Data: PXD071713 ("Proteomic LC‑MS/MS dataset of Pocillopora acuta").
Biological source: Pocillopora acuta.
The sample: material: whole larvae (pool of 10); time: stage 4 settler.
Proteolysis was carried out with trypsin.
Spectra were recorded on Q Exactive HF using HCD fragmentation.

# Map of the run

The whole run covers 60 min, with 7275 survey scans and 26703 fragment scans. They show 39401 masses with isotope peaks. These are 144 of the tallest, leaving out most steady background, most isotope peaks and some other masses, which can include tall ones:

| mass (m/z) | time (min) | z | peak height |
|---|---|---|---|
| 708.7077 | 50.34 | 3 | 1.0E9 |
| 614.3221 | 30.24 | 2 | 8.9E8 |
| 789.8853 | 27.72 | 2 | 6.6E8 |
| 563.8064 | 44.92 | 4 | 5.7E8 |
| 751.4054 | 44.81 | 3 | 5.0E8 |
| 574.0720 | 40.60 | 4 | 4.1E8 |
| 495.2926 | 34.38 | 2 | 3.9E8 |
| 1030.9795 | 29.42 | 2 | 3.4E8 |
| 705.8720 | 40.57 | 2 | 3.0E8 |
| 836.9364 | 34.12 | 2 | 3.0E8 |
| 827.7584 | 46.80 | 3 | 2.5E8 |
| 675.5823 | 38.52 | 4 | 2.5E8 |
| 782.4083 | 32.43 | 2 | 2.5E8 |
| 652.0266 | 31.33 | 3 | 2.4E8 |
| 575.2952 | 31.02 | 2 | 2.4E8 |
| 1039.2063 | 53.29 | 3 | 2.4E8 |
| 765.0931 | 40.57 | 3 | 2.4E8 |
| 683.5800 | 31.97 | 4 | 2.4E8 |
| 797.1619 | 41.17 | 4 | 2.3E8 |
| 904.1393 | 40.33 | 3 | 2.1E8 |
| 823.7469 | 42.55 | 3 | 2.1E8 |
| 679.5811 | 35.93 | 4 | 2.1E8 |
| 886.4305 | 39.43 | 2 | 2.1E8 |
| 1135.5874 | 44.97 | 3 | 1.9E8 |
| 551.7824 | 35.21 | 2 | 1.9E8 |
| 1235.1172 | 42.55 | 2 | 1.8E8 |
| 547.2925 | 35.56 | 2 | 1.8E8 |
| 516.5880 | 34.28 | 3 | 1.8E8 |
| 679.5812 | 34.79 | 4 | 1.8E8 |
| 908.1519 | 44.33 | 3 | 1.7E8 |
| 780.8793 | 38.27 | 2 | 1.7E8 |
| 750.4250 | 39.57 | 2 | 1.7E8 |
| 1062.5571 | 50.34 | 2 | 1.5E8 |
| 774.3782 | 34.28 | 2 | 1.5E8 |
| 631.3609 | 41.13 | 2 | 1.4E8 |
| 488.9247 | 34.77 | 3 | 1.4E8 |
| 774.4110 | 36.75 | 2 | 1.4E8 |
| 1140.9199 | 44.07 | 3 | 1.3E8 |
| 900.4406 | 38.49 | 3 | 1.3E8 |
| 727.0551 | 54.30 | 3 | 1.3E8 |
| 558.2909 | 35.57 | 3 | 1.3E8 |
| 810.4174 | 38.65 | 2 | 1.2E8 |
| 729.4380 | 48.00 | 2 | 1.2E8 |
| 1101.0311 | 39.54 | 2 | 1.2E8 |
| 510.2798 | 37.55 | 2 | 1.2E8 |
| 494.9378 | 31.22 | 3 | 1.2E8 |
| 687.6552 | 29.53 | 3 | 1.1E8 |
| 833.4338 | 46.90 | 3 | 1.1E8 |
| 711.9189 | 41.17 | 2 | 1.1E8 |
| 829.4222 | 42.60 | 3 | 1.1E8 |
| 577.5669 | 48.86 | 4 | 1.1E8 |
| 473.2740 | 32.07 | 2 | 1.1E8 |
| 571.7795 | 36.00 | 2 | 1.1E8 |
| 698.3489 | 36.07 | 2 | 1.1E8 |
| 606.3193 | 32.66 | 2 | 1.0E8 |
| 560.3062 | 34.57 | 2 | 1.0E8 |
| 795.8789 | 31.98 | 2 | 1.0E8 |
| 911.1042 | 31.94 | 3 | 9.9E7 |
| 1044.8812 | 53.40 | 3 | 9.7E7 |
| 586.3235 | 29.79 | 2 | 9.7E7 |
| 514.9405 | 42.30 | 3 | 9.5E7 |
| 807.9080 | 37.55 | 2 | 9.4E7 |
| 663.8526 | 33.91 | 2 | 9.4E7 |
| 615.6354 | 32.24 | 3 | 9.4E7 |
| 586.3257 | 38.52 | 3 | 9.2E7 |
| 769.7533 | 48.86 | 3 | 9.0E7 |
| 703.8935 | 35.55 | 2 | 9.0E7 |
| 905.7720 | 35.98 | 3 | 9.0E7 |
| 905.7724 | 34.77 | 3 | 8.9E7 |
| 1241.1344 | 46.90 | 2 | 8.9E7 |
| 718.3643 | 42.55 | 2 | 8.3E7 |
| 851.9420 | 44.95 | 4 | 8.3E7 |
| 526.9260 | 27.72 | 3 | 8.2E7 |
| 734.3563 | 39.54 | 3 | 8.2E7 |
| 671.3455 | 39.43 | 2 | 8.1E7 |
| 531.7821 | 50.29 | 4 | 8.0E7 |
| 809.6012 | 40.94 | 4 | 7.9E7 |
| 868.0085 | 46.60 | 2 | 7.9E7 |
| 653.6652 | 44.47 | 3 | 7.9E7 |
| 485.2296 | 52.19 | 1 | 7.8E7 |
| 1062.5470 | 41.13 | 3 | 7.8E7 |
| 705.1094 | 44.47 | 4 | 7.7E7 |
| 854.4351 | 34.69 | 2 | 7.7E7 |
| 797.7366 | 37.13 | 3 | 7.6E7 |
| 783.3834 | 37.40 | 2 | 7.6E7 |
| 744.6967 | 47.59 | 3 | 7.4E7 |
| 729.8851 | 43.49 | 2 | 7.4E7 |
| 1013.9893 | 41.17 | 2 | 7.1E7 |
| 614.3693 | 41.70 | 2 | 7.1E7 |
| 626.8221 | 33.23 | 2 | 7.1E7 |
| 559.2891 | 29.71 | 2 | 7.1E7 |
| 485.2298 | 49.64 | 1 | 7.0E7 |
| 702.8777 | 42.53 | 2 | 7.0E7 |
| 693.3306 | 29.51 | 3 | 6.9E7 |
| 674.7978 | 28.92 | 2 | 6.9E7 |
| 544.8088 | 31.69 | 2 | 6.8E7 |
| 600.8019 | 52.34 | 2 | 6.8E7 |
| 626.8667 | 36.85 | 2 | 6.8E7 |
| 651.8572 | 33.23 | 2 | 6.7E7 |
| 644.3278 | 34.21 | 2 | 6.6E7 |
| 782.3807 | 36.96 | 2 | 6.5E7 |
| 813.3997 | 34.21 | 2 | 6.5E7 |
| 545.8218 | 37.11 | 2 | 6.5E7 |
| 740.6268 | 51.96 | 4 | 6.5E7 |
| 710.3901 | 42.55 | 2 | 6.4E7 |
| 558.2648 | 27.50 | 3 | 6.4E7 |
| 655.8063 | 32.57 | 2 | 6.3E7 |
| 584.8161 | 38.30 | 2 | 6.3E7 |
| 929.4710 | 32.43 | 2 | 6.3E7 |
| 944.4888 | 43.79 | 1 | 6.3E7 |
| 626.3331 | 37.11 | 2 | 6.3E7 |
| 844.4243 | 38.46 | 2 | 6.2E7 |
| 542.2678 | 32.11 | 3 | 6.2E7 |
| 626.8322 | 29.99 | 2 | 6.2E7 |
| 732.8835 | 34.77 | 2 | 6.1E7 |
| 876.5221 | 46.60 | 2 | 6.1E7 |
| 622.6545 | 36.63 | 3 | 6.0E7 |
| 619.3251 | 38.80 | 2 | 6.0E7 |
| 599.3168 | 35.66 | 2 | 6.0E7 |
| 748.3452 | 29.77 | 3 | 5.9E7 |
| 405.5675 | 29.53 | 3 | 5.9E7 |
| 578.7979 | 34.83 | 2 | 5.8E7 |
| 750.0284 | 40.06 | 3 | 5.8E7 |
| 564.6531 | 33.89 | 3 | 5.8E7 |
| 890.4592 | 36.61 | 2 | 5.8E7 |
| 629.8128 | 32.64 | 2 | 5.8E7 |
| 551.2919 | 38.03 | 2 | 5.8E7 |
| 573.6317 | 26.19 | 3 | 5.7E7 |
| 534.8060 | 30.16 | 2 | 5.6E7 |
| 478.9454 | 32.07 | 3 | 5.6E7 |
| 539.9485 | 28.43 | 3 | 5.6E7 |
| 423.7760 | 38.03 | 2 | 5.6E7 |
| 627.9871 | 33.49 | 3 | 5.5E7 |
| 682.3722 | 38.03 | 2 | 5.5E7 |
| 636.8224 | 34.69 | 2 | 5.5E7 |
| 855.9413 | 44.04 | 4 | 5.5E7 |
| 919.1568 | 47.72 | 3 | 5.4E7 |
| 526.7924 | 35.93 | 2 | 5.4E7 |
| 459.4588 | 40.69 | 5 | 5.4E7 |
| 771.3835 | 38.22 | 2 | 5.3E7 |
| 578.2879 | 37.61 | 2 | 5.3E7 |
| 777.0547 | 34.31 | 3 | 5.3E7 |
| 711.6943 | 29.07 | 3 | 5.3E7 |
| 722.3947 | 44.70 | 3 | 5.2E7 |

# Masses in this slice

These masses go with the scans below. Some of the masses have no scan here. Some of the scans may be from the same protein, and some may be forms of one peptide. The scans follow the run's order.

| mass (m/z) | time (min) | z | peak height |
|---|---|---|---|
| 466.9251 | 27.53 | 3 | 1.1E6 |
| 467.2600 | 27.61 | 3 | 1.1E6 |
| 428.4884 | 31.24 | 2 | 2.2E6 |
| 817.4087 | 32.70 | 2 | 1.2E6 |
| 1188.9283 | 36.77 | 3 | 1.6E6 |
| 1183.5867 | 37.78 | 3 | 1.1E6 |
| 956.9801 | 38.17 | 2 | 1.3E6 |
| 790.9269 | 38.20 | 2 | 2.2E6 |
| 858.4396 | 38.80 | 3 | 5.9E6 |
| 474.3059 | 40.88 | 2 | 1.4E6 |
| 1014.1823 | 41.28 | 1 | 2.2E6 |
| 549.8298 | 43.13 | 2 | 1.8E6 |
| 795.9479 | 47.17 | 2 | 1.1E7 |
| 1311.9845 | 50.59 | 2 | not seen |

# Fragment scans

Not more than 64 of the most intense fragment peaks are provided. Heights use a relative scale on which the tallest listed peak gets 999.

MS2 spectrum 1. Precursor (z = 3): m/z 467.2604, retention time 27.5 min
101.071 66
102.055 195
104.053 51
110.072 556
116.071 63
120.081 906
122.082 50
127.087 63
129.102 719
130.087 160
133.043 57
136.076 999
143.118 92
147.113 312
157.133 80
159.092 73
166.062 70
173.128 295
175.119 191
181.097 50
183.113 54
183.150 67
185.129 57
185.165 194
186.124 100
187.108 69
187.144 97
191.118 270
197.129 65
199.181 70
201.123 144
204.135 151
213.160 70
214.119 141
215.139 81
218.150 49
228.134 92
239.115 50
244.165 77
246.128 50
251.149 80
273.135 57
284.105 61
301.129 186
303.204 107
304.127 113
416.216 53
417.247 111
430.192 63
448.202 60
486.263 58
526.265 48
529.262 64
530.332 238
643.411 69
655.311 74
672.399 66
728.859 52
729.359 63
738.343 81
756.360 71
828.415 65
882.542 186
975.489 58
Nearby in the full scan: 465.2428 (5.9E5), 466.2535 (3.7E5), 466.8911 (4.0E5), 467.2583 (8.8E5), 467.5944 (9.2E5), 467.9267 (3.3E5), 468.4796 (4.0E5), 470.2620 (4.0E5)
Matched peaks: imm. Y at 136.076, y(1)-H2O at 129.102, y(1) at 147.113, y(5) at 530.332, imm. E at 102.055, y(1)-NH3 at 130.087, y(2) at 204.135, y(4) at 417.247, y(3) at 303.204, y(2)-H2O at 186.124, b(6)-H2O at 738.343, b(5) at 655.311, b(6) at 756.360, y(6) at 643.411, y(2)-NH3 at 187.108
Sequences that fit:
1) KYYEATILNVGK selected as M+1 - 99%

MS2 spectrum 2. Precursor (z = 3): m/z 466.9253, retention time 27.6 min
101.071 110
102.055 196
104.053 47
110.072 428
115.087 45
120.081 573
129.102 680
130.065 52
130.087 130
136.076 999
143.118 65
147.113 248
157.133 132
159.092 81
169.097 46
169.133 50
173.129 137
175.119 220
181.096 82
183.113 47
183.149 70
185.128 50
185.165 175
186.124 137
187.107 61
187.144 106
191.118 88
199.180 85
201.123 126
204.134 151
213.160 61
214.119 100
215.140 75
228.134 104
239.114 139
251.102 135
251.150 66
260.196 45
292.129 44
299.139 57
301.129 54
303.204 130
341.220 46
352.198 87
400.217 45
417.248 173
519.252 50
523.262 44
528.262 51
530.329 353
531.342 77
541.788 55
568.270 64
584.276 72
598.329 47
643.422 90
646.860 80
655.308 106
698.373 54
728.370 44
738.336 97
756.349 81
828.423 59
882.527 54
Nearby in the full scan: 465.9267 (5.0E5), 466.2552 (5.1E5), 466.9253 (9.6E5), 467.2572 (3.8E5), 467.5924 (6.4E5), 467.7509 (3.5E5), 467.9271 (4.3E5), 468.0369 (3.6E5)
Matched peaks: imm. Y at 136.076, y(1)-H2O at 129.102, y(5) at 530.329, y(1) at 147.113, imm. E at 102.055, y(4) at 417.248, y(2) at 204.134, y(2)-H2O at 186.124, y(1)-NH3 at 130.087, y(3) at 303.204, b(5) at 655.308, b(6)-H2O at 738.336, y(6) at 643.422, b(6) at 756.349, b(4) at 584.276, y(2)-NH3 at 187.107, b(10)^2 at 598.329, int ILN at 341.220, y(4)-NH3 at 400.217
Sequences that fit:
1) KYYEATILNVGK - 99%

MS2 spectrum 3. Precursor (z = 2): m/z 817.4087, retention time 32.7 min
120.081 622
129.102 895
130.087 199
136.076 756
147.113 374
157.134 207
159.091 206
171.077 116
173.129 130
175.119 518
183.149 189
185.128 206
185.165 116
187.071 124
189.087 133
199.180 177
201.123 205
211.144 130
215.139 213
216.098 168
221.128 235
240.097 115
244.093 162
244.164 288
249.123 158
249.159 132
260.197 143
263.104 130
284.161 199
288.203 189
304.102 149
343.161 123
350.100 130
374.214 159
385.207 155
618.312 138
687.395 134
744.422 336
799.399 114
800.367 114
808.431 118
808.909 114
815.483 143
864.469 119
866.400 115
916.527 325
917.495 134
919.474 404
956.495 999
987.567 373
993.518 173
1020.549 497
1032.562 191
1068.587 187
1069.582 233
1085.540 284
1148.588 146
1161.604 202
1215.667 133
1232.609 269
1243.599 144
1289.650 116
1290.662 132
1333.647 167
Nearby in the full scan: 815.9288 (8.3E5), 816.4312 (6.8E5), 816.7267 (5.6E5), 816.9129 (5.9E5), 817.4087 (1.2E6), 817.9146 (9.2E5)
Matched peaks: y(1)-H2O at 129.102, y(8) at 919.474, y(1) at 147.113, y(10) at 1161.604, y(1)-NH3 at 130.087, y(9) at 1032.562, b(2) at 216.098, y(2) at 260.197, y(5) at 618.312, y(11) M+1 at 1290.662, y(11) at 1289.650
Sequences that fit:
1) NTQQEISTLENDIK selected as M+1 - 90%

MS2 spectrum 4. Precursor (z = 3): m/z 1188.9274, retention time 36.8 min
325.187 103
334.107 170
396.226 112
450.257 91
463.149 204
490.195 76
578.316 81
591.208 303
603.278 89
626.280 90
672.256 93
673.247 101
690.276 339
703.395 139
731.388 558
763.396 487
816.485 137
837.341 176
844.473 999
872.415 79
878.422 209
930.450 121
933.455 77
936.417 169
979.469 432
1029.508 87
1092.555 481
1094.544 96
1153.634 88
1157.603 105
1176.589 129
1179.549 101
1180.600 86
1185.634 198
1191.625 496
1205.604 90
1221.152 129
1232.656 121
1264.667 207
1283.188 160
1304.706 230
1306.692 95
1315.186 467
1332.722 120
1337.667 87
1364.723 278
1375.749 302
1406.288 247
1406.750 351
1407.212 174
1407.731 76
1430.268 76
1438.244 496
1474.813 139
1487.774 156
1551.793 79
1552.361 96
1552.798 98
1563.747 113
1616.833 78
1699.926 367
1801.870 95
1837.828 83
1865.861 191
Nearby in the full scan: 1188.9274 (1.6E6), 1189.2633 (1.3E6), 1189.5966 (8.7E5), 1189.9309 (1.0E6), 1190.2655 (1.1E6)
Matched peaks: y(27)^2 at 1438.244, y(11) at 1191.625, y(7) at 763.396, y(10) at 1092.555, y(25)^2 at 1315.186, y(9) at 979.469, y(16) at 1699.926, b(6) at 690.276, b(5) at 591.208, y(13) at 1375.749, y(26)^2 at 1364.723, y(12) at 1304.706, y(8) at 878.422, y(24)^2 at 1264.667, b(4) at 463.149, y(22)^2 at 1185.634, b(17) at 1865.861, b(7) at 837.341, b(3) at 334.107, b(8) at 936.417, y(25)-CH4SO^2 at 1283.188, y(28)^2 at 1487.774, y(14) at 1474.813, y(23)^2 at 1221.152, y(24)-CH4SO^2 at 1232.656, y(26)-CH4SO^2 at 1332.722, int PQVA at 396.226, int VPQ at 325.187, b(6)-NH3 at 673.247, y(4) at 450.257, b(6)-CH4SO at 626.280, y(22)-CH4SO^2 at 1153.634, y(5) at 578.316, b(8)-CH4SO at 872.415
Sequences that fit:
1) M[+15.9949]ADEQVFVTSAGM[+15.9949]RPNVPQVAIVITDGQQTTTK - 99%

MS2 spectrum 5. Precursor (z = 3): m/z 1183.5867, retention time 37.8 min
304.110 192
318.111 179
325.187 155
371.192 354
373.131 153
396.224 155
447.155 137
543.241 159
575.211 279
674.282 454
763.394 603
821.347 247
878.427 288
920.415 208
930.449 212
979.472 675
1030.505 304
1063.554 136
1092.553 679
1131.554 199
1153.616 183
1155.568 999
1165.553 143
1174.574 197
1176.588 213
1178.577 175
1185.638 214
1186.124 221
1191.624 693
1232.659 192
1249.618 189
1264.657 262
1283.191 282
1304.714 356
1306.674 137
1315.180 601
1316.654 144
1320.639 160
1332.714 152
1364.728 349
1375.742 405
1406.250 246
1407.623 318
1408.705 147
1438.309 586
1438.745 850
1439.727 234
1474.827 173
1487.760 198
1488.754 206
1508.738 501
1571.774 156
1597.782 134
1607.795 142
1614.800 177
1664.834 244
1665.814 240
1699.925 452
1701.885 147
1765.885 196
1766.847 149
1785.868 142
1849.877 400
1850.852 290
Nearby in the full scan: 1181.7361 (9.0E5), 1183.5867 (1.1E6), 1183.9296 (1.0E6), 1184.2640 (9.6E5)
Relative to scan 4, the neutral mass is about 16.02 Da lighter. The peaks in common include that scan's y(13), y(14), y(16), y(22)^2, y(24)^2, y(25)^2, y(26)^2 and y(28)^2. Shifted by that mass: that scan's b(8) to 920.415, b(17) to 1849.877.
Matched peaks: y(11) at 1191.624, y(10) at 1092.553, y(9) at 979.472, y(7) at 763.394, y(25)^2 at 1315.180, b(6) at 674.282, y(16) at 1699.925, y(13) at 1375.742, b(17) at 1849.877, y(12) at 1304.714, y(26)^2 at 1364.728, y(8) at 878.427, y(25)-CH4SO^2 at 1283.191, b(5) at 575.211, y(24)^2 at 1264.657, b(7) at 821.347, y(31)-H2O^2 at 1664.834, y(22)^2 at 1185.638, b(8) at 920.415, y(28)^2 at 1487.760, y(11)-NH3 at 1174.574, y(24)-CH4SO^2 at 1232.659, b(3) at 318.111, y(14) at 1474.827, int VPQ at 325.187, int PQVA at 396.224, y(26)-CH4SO^2 at 1332.714, b(17)-CH4SO at 1785.868, y(30)-NH3^2 at 1607.795, b(4) at 447.155, y(25)-NH3^2 at 1306.674
Sequences that fit:
1) MADEQVFVTSAGM[+15.9949]RPNVPQVAIVITDGQQTTTK - 90%

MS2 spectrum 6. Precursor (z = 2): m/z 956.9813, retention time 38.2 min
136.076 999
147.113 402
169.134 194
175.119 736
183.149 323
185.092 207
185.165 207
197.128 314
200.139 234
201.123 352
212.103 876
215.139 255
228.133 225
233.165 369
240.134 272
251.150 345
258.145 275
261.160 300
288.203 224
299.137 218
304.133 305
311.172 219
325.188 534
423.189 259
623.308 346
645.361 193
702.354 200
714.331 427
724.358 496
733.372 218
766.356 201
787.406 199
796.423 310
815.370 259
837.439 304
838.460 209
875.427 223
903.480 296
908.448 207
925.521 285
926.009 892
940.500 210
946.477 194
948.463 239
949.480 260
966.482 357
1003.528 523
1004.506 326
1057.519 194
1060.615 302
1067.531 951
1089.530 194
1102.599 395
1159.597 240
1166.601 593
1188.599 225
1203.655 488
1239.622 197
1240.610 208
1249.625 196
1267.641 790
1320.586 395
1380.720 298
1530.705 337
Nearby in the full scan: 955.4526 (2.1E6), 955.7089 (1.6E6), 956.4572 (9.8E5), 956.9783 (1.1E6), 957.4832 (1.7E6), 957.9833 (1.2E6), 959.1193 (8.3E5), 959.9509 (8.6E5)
Matched peaks: y(9) at 1067.531, y(11) at 1267.641, y(10) at 1166.601, int PNL at 325.188, y(9)-CH4SO at 1003.528, y(6) at 724.358, y(11)-CH4SO at 1203.655, y(1) at 147.113, y(10)-CH4SO at 1102.599, y(8) at 966.482, y(5) at 623.308, y(14)^2 at 796.423, b(3)-H2O at 304.133, y(7) at 837.439, y(12) at 1380.720, y(2)-H2O at 258.145, y(3) at 423.189, p-NH3^2 at 948.463, int SPN at 299.137, y(14)-H2O^2 at 787.406, y(11)-H2O at 1249.625
Sequences that fit:
1) FSSPNLTVTEITSLM[+15.9949]EK - 99%

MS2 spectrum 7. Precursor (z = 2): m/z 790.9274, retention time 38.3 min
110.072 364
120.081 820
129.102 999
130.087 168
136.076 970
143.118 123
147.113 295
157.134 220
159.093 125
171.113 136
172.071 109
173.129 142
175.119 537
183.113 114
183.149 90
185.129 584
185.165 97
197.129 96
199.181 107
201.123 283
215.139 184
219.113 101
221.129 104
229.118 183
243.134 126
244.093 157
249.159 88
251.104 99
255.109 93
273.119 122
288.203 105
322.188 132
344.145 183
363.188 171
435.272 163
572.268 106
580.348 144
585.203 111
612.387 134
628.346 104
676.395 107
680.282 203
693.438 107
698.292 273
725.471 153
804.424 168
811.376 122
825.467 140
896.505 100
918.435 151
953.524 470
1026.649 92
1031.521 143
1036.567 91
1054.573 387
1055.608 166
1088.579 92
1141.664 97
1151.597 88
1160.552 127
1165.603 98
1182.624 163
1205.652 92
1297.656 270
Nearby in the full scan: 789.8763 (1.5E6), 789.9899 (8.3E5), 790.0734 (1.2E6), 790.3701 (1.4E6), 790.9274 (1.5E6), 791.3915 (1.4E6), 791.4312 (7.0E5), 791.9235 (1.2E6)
Matched peaks: imm. Y at 136.076, imm. F at 120.081, b(2) at 185.129, y(1) at 175.119, y(8) at 953.524, y(9) at 1054.573, y(11) at 1297.656, a(2) at 157.134, y(10) at 1182.624, y(3) at 435.272, y(6) at 825.467, y(2) at 322.188, y(7) at 896.505, y(10)-NH3 at 1165.603, y(9)-H2O at 1036.567
Sequences that fit:
1) IAVDQTGANYILFR - 99%

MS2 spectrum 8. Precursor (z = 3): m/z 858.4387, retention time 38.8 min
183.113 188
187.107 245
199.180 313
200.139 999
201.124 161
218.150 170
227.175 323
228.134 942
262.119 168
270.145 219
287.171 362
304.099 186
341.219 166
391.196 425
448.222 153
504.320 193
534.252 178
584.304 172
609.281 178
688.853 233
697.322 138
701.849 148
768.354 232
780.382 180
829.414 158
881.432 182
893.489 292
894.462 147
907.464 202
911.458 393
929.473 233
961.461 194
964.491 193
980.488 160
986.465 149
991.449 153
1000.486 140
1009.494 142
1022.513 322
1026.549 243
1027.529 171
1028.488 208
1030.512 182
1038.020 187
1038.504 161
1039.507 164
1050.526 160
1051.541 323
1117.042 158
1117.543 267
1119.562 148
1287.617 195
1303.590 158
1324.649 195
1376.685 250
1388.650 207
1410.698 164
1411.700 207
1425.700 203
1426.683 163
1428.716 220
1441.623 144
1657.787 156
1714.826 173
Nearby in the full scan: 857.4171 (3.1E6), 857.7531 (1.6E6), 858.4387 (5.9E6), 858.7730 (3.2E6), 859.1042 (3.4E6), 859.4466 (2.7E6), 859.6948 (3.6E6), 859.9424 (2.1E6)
Matched peaks: a(2) at 200.139, b(2) at 228.134, y(10) at 1051.541, y(22)^2 M+1 at 1117.543, y(7) at 768.354, y(14)-NH3 at 1428.716, y(18)^2 at 907.464, y(19)^2 at 964.491, y(20)^2 at 1038.020, y(8) at 881.432, y(5) at 534.252, y(17) at 1714.826, y(2) at 218.150, b(3) at 341.219, y(2)-NH3 at 201.124, y(9) at 980.488, y(16)^2 at 829.414, y(22)^2 at 1117.042, y(16) at 1657.787, b(18)-H2O^2 at 894.462, y(6) at 697.322
Sequences that fit:
1) NIISAFNVGPDGTHVAVIAYSNDAK - 99%

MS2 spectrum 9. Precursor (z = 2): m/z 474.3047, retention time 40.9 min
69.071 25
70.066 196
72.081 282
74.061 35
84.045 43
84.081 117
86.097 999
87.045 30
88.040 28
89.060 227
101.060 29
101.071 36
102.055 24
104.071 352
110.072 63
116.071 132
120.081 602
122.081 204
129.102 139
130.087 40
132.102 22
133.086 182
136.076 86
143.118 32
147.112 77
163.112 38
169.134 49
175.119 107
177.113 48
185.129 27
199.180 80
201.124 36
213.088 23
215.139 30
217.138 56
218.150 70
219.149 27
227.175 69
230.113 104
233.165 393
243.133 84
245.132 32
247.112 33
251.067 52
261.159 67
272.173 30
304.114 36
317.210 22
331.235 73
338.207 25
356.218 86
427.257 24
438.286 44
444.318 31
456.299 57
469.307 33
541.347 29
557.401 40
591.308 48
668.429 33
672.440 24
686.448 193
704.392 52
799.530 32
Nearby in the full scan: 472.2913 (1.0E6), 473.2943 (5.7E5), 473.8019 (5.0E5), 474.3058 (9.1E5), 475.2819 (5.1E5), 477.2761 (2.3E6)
Matched peaks: imm. L/I at 86.097, imm. F at 120.081, a(2) at 233.165, y(6) at 686.448, y(1)-H2O at 129.102, imm. K-NH3 at 84.081, int IEL at 356.218, int IE at 243.133, int LL-CO at 199.180, y(1) at 147.112, y(3) at 331.235, y(2) at 218.150, int LL at 227.175, b(2) at 261.159, imm. E-H2O at 84.045, y(1)-NH3 at 130.087, y(5) at 557.401, y(2)-NH3 at 201.124, y(6)-H2O at 668.429, y(7) at 799.530, y(4) at 444.318, int IE-CO at 215.139, int LA at 185.129, int IEL-H2O at 338.207, imm. E at 102.055
Sequences that fit:
1) FIELLLAK selected as M+1 - 98%

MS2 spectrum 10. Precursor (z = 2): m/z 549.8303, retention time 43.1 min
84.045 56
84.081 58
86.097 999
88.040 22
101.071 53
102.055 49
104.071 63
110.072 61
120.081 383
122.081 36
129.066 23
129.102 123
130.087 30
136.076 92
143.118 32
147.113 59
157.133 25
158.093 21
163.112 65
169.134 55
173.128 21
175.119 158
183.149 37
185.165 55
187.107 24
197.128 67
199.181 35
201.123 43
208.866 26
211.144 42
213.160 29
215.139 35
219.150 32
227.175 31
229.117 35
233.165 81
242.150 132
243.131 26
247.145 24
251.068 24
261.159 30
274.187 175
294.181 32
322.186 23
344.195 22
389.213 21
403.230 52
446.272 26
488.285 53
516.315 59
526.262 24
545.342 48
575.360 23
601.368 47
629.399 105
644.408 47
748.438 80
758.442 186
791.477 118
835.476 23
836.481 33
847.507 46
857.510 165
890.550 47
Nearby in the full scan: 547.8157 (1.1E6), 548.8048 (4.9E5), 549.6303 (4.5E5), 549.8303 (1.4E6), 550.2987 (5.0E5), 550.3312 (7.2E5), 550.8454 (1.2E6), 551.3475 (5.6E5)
Matched peaks: imm. L/I at 86.097, y(6) at 758.442, y(7) at 857.510, y(1) at 175.119, b(3) at 242.150, y(5) at 629.399, y(4) at 516.315, imm. E-H2O at 84.045, int IV-CO at 185.165, a(2) at 101.071, y(3) at 403.230, imm. E at 102.055, int VE-CO at 201.123, int VE at 229.117, int LL-CO at 199.181, int LL at 227.175, int IV at 213.160, b(2) at 129.066, imm. D at 88.040, y(1)-NH3 at 158.093
Sequences that fit:
1) GAIVELLLDR - 99%

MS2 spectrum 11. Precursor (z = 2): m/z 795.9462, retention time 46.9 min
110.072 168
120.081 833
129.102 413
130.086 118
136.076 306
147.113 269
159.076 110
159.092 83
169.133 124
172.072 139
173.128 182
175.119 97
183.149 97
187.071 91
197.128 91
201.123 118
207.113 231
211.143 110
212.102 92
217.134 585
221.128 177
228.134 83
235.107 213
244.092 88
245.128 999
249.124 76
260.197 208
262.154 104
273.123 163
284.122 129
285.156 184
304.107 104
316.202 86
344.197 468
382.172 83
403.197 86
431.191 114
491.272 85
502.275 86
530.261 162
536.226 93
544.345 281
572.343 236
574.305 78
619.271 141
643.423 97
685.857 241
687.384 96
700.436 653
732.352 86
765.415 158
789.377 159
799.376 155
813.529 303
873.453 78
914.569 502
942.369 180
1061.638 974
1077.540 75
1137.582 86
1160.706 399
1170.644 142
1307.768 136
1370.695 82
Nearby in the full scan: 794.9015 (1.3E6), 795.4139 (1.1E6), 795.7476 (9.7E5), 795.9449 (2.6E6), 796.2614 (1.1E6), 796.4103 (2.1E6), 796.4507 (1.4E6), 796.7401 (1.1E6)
Matched peaks: int PF at 245.128, y(10) at 1061.638, imm. F at 120.081, y(7) at 700.436, int PF-CO at 217.134, y(9) at 914.569, int PFV at 344.197, y(1)-H2O at 129.102, y(11) at 1160.706, y(8) at 813.529, y(5) at 544.345, y(1) at 147.113, y(11)-NH3^2 at 572.343, y(2) at 260.197, int VGQ at 285.156, int FT-CO at 221.128, b(5) at 530.261, y(12) at 1307.768, b(3) at 284.122, y(1)-NH3 at 130.086, b(4) at 431.191, a(2) at 159.076, y(6) at 643.423, b(2) at 187.071, a(4) at 403.197, int QV at 228.134, b(8)-H2O at 873.453, int FT at 249.124
Sequences that fit:
1) GEPFVFTLGVGQVIK - 99%

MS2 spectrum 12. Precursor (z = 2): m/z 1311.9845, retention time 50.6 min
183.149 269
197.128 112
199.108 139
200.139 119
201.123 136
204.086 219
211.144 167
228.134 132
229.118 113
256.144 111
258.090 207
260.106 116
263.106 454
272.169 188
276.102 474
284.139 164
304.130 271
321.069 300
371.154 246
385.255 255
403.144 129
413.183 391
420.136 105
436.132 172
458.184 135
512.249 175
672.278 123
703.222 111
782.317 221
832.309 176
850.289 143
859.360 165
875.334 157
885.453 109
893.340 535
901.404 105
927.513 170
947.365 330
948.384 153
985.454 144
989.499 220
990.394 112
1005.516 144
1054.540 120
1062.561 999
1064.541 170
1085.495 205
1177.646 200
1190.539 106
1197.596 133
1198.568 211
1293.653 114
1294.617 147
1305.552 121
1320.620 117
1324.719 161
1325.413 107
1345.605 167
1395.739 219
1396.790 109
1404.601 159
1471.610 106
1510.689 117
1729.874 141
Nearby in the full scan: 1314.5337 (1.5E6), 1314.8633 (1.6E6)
Matched peaks: none
Sequences that fit: unidentified

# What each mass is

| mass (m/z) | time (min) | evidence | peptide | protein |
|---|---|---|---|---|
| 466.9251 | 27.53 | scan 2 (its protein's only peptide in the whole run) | KYYEATILNVGK | Delta(14)-sterol reductase (A0A3M6TUX9) (rests on one peptide) |
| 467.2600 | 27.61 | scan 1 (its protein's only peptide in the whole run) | KYYEATILNVGK selected as M+1 | Delta(14)-sterol reductase (A0A3M6TUX9) (rests on one peptide) |
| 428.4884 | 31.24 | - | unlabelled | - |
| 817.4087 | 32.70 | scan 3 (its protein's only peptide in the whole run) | NTQQEISTLENDIK selected as M+1 | Tektin (A0A3M6TAW8) (rests on one peptide) |
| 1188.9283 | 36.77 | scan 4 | M[+15.9949]ADEQVFVTSAGM[+15.9949]RPNVPQVAIVITDGQQTTTK | Uncharacterized protein (A0A3M6URF6) |
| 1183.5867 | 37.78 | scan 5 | MADEQVFVTSAGM[+15.9949]RPNVPQVAIVITDGQQTTTK | Uncharacterized protein (A0A3M6URF6) |
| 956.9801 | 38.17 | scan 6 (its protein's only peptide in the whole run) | FSSPNLTVTEITSLM[+15.9949]EK | Uncharacterized protein (A0AAU9WZ54) (rests on one peptide) |
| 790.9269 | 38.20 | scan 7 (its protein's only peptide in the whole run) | IAVDQTGANYILFR | Uncharacterized protein (A0AAU9XAM2) (rests on one peptide) |
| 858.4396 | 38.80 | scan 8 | NIISAFNVGPDGTHVAVIAYSNDAK | Uncharacterized protein (A0A3M6URF6) |
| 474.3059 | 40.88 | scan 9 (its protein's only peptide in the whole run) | FIELLLAK selected as M+1 | Ion transport domain-containing protein (A0A3M6TXJ2) (rests on one peptide) |
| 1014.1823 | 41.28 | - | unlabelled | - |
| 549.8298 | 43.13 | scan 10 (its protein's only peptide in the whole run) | GAIVELLLDR | Ion transport domain-containing protein (A0A3M6TXJ2) (rests on one peptide) |
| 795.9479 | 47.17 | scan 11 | GEPFVFTLGVGQVIK | peptidylprolyl isomerase (A0AAU9XV43) |
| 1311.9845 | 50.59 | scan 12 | unlabelled | - |

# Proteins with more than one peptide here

- Scans 4, 5 and 8: 2 peptides of Uncharacterized protein (pdam_00011689, A0A3M6URF6, Pocillopora damicornis). These scans cover residues 8588-8620 and 9158-9182 of its 9240 residues.
- Scans 9 and 10: 2 peptides of Ion transport domain-containing protein (pdam_00002004, A0A3M6TXJ2, Pocillopora damicornis). These scans cover residues 341-348 and 573-582 of its 1182 residues.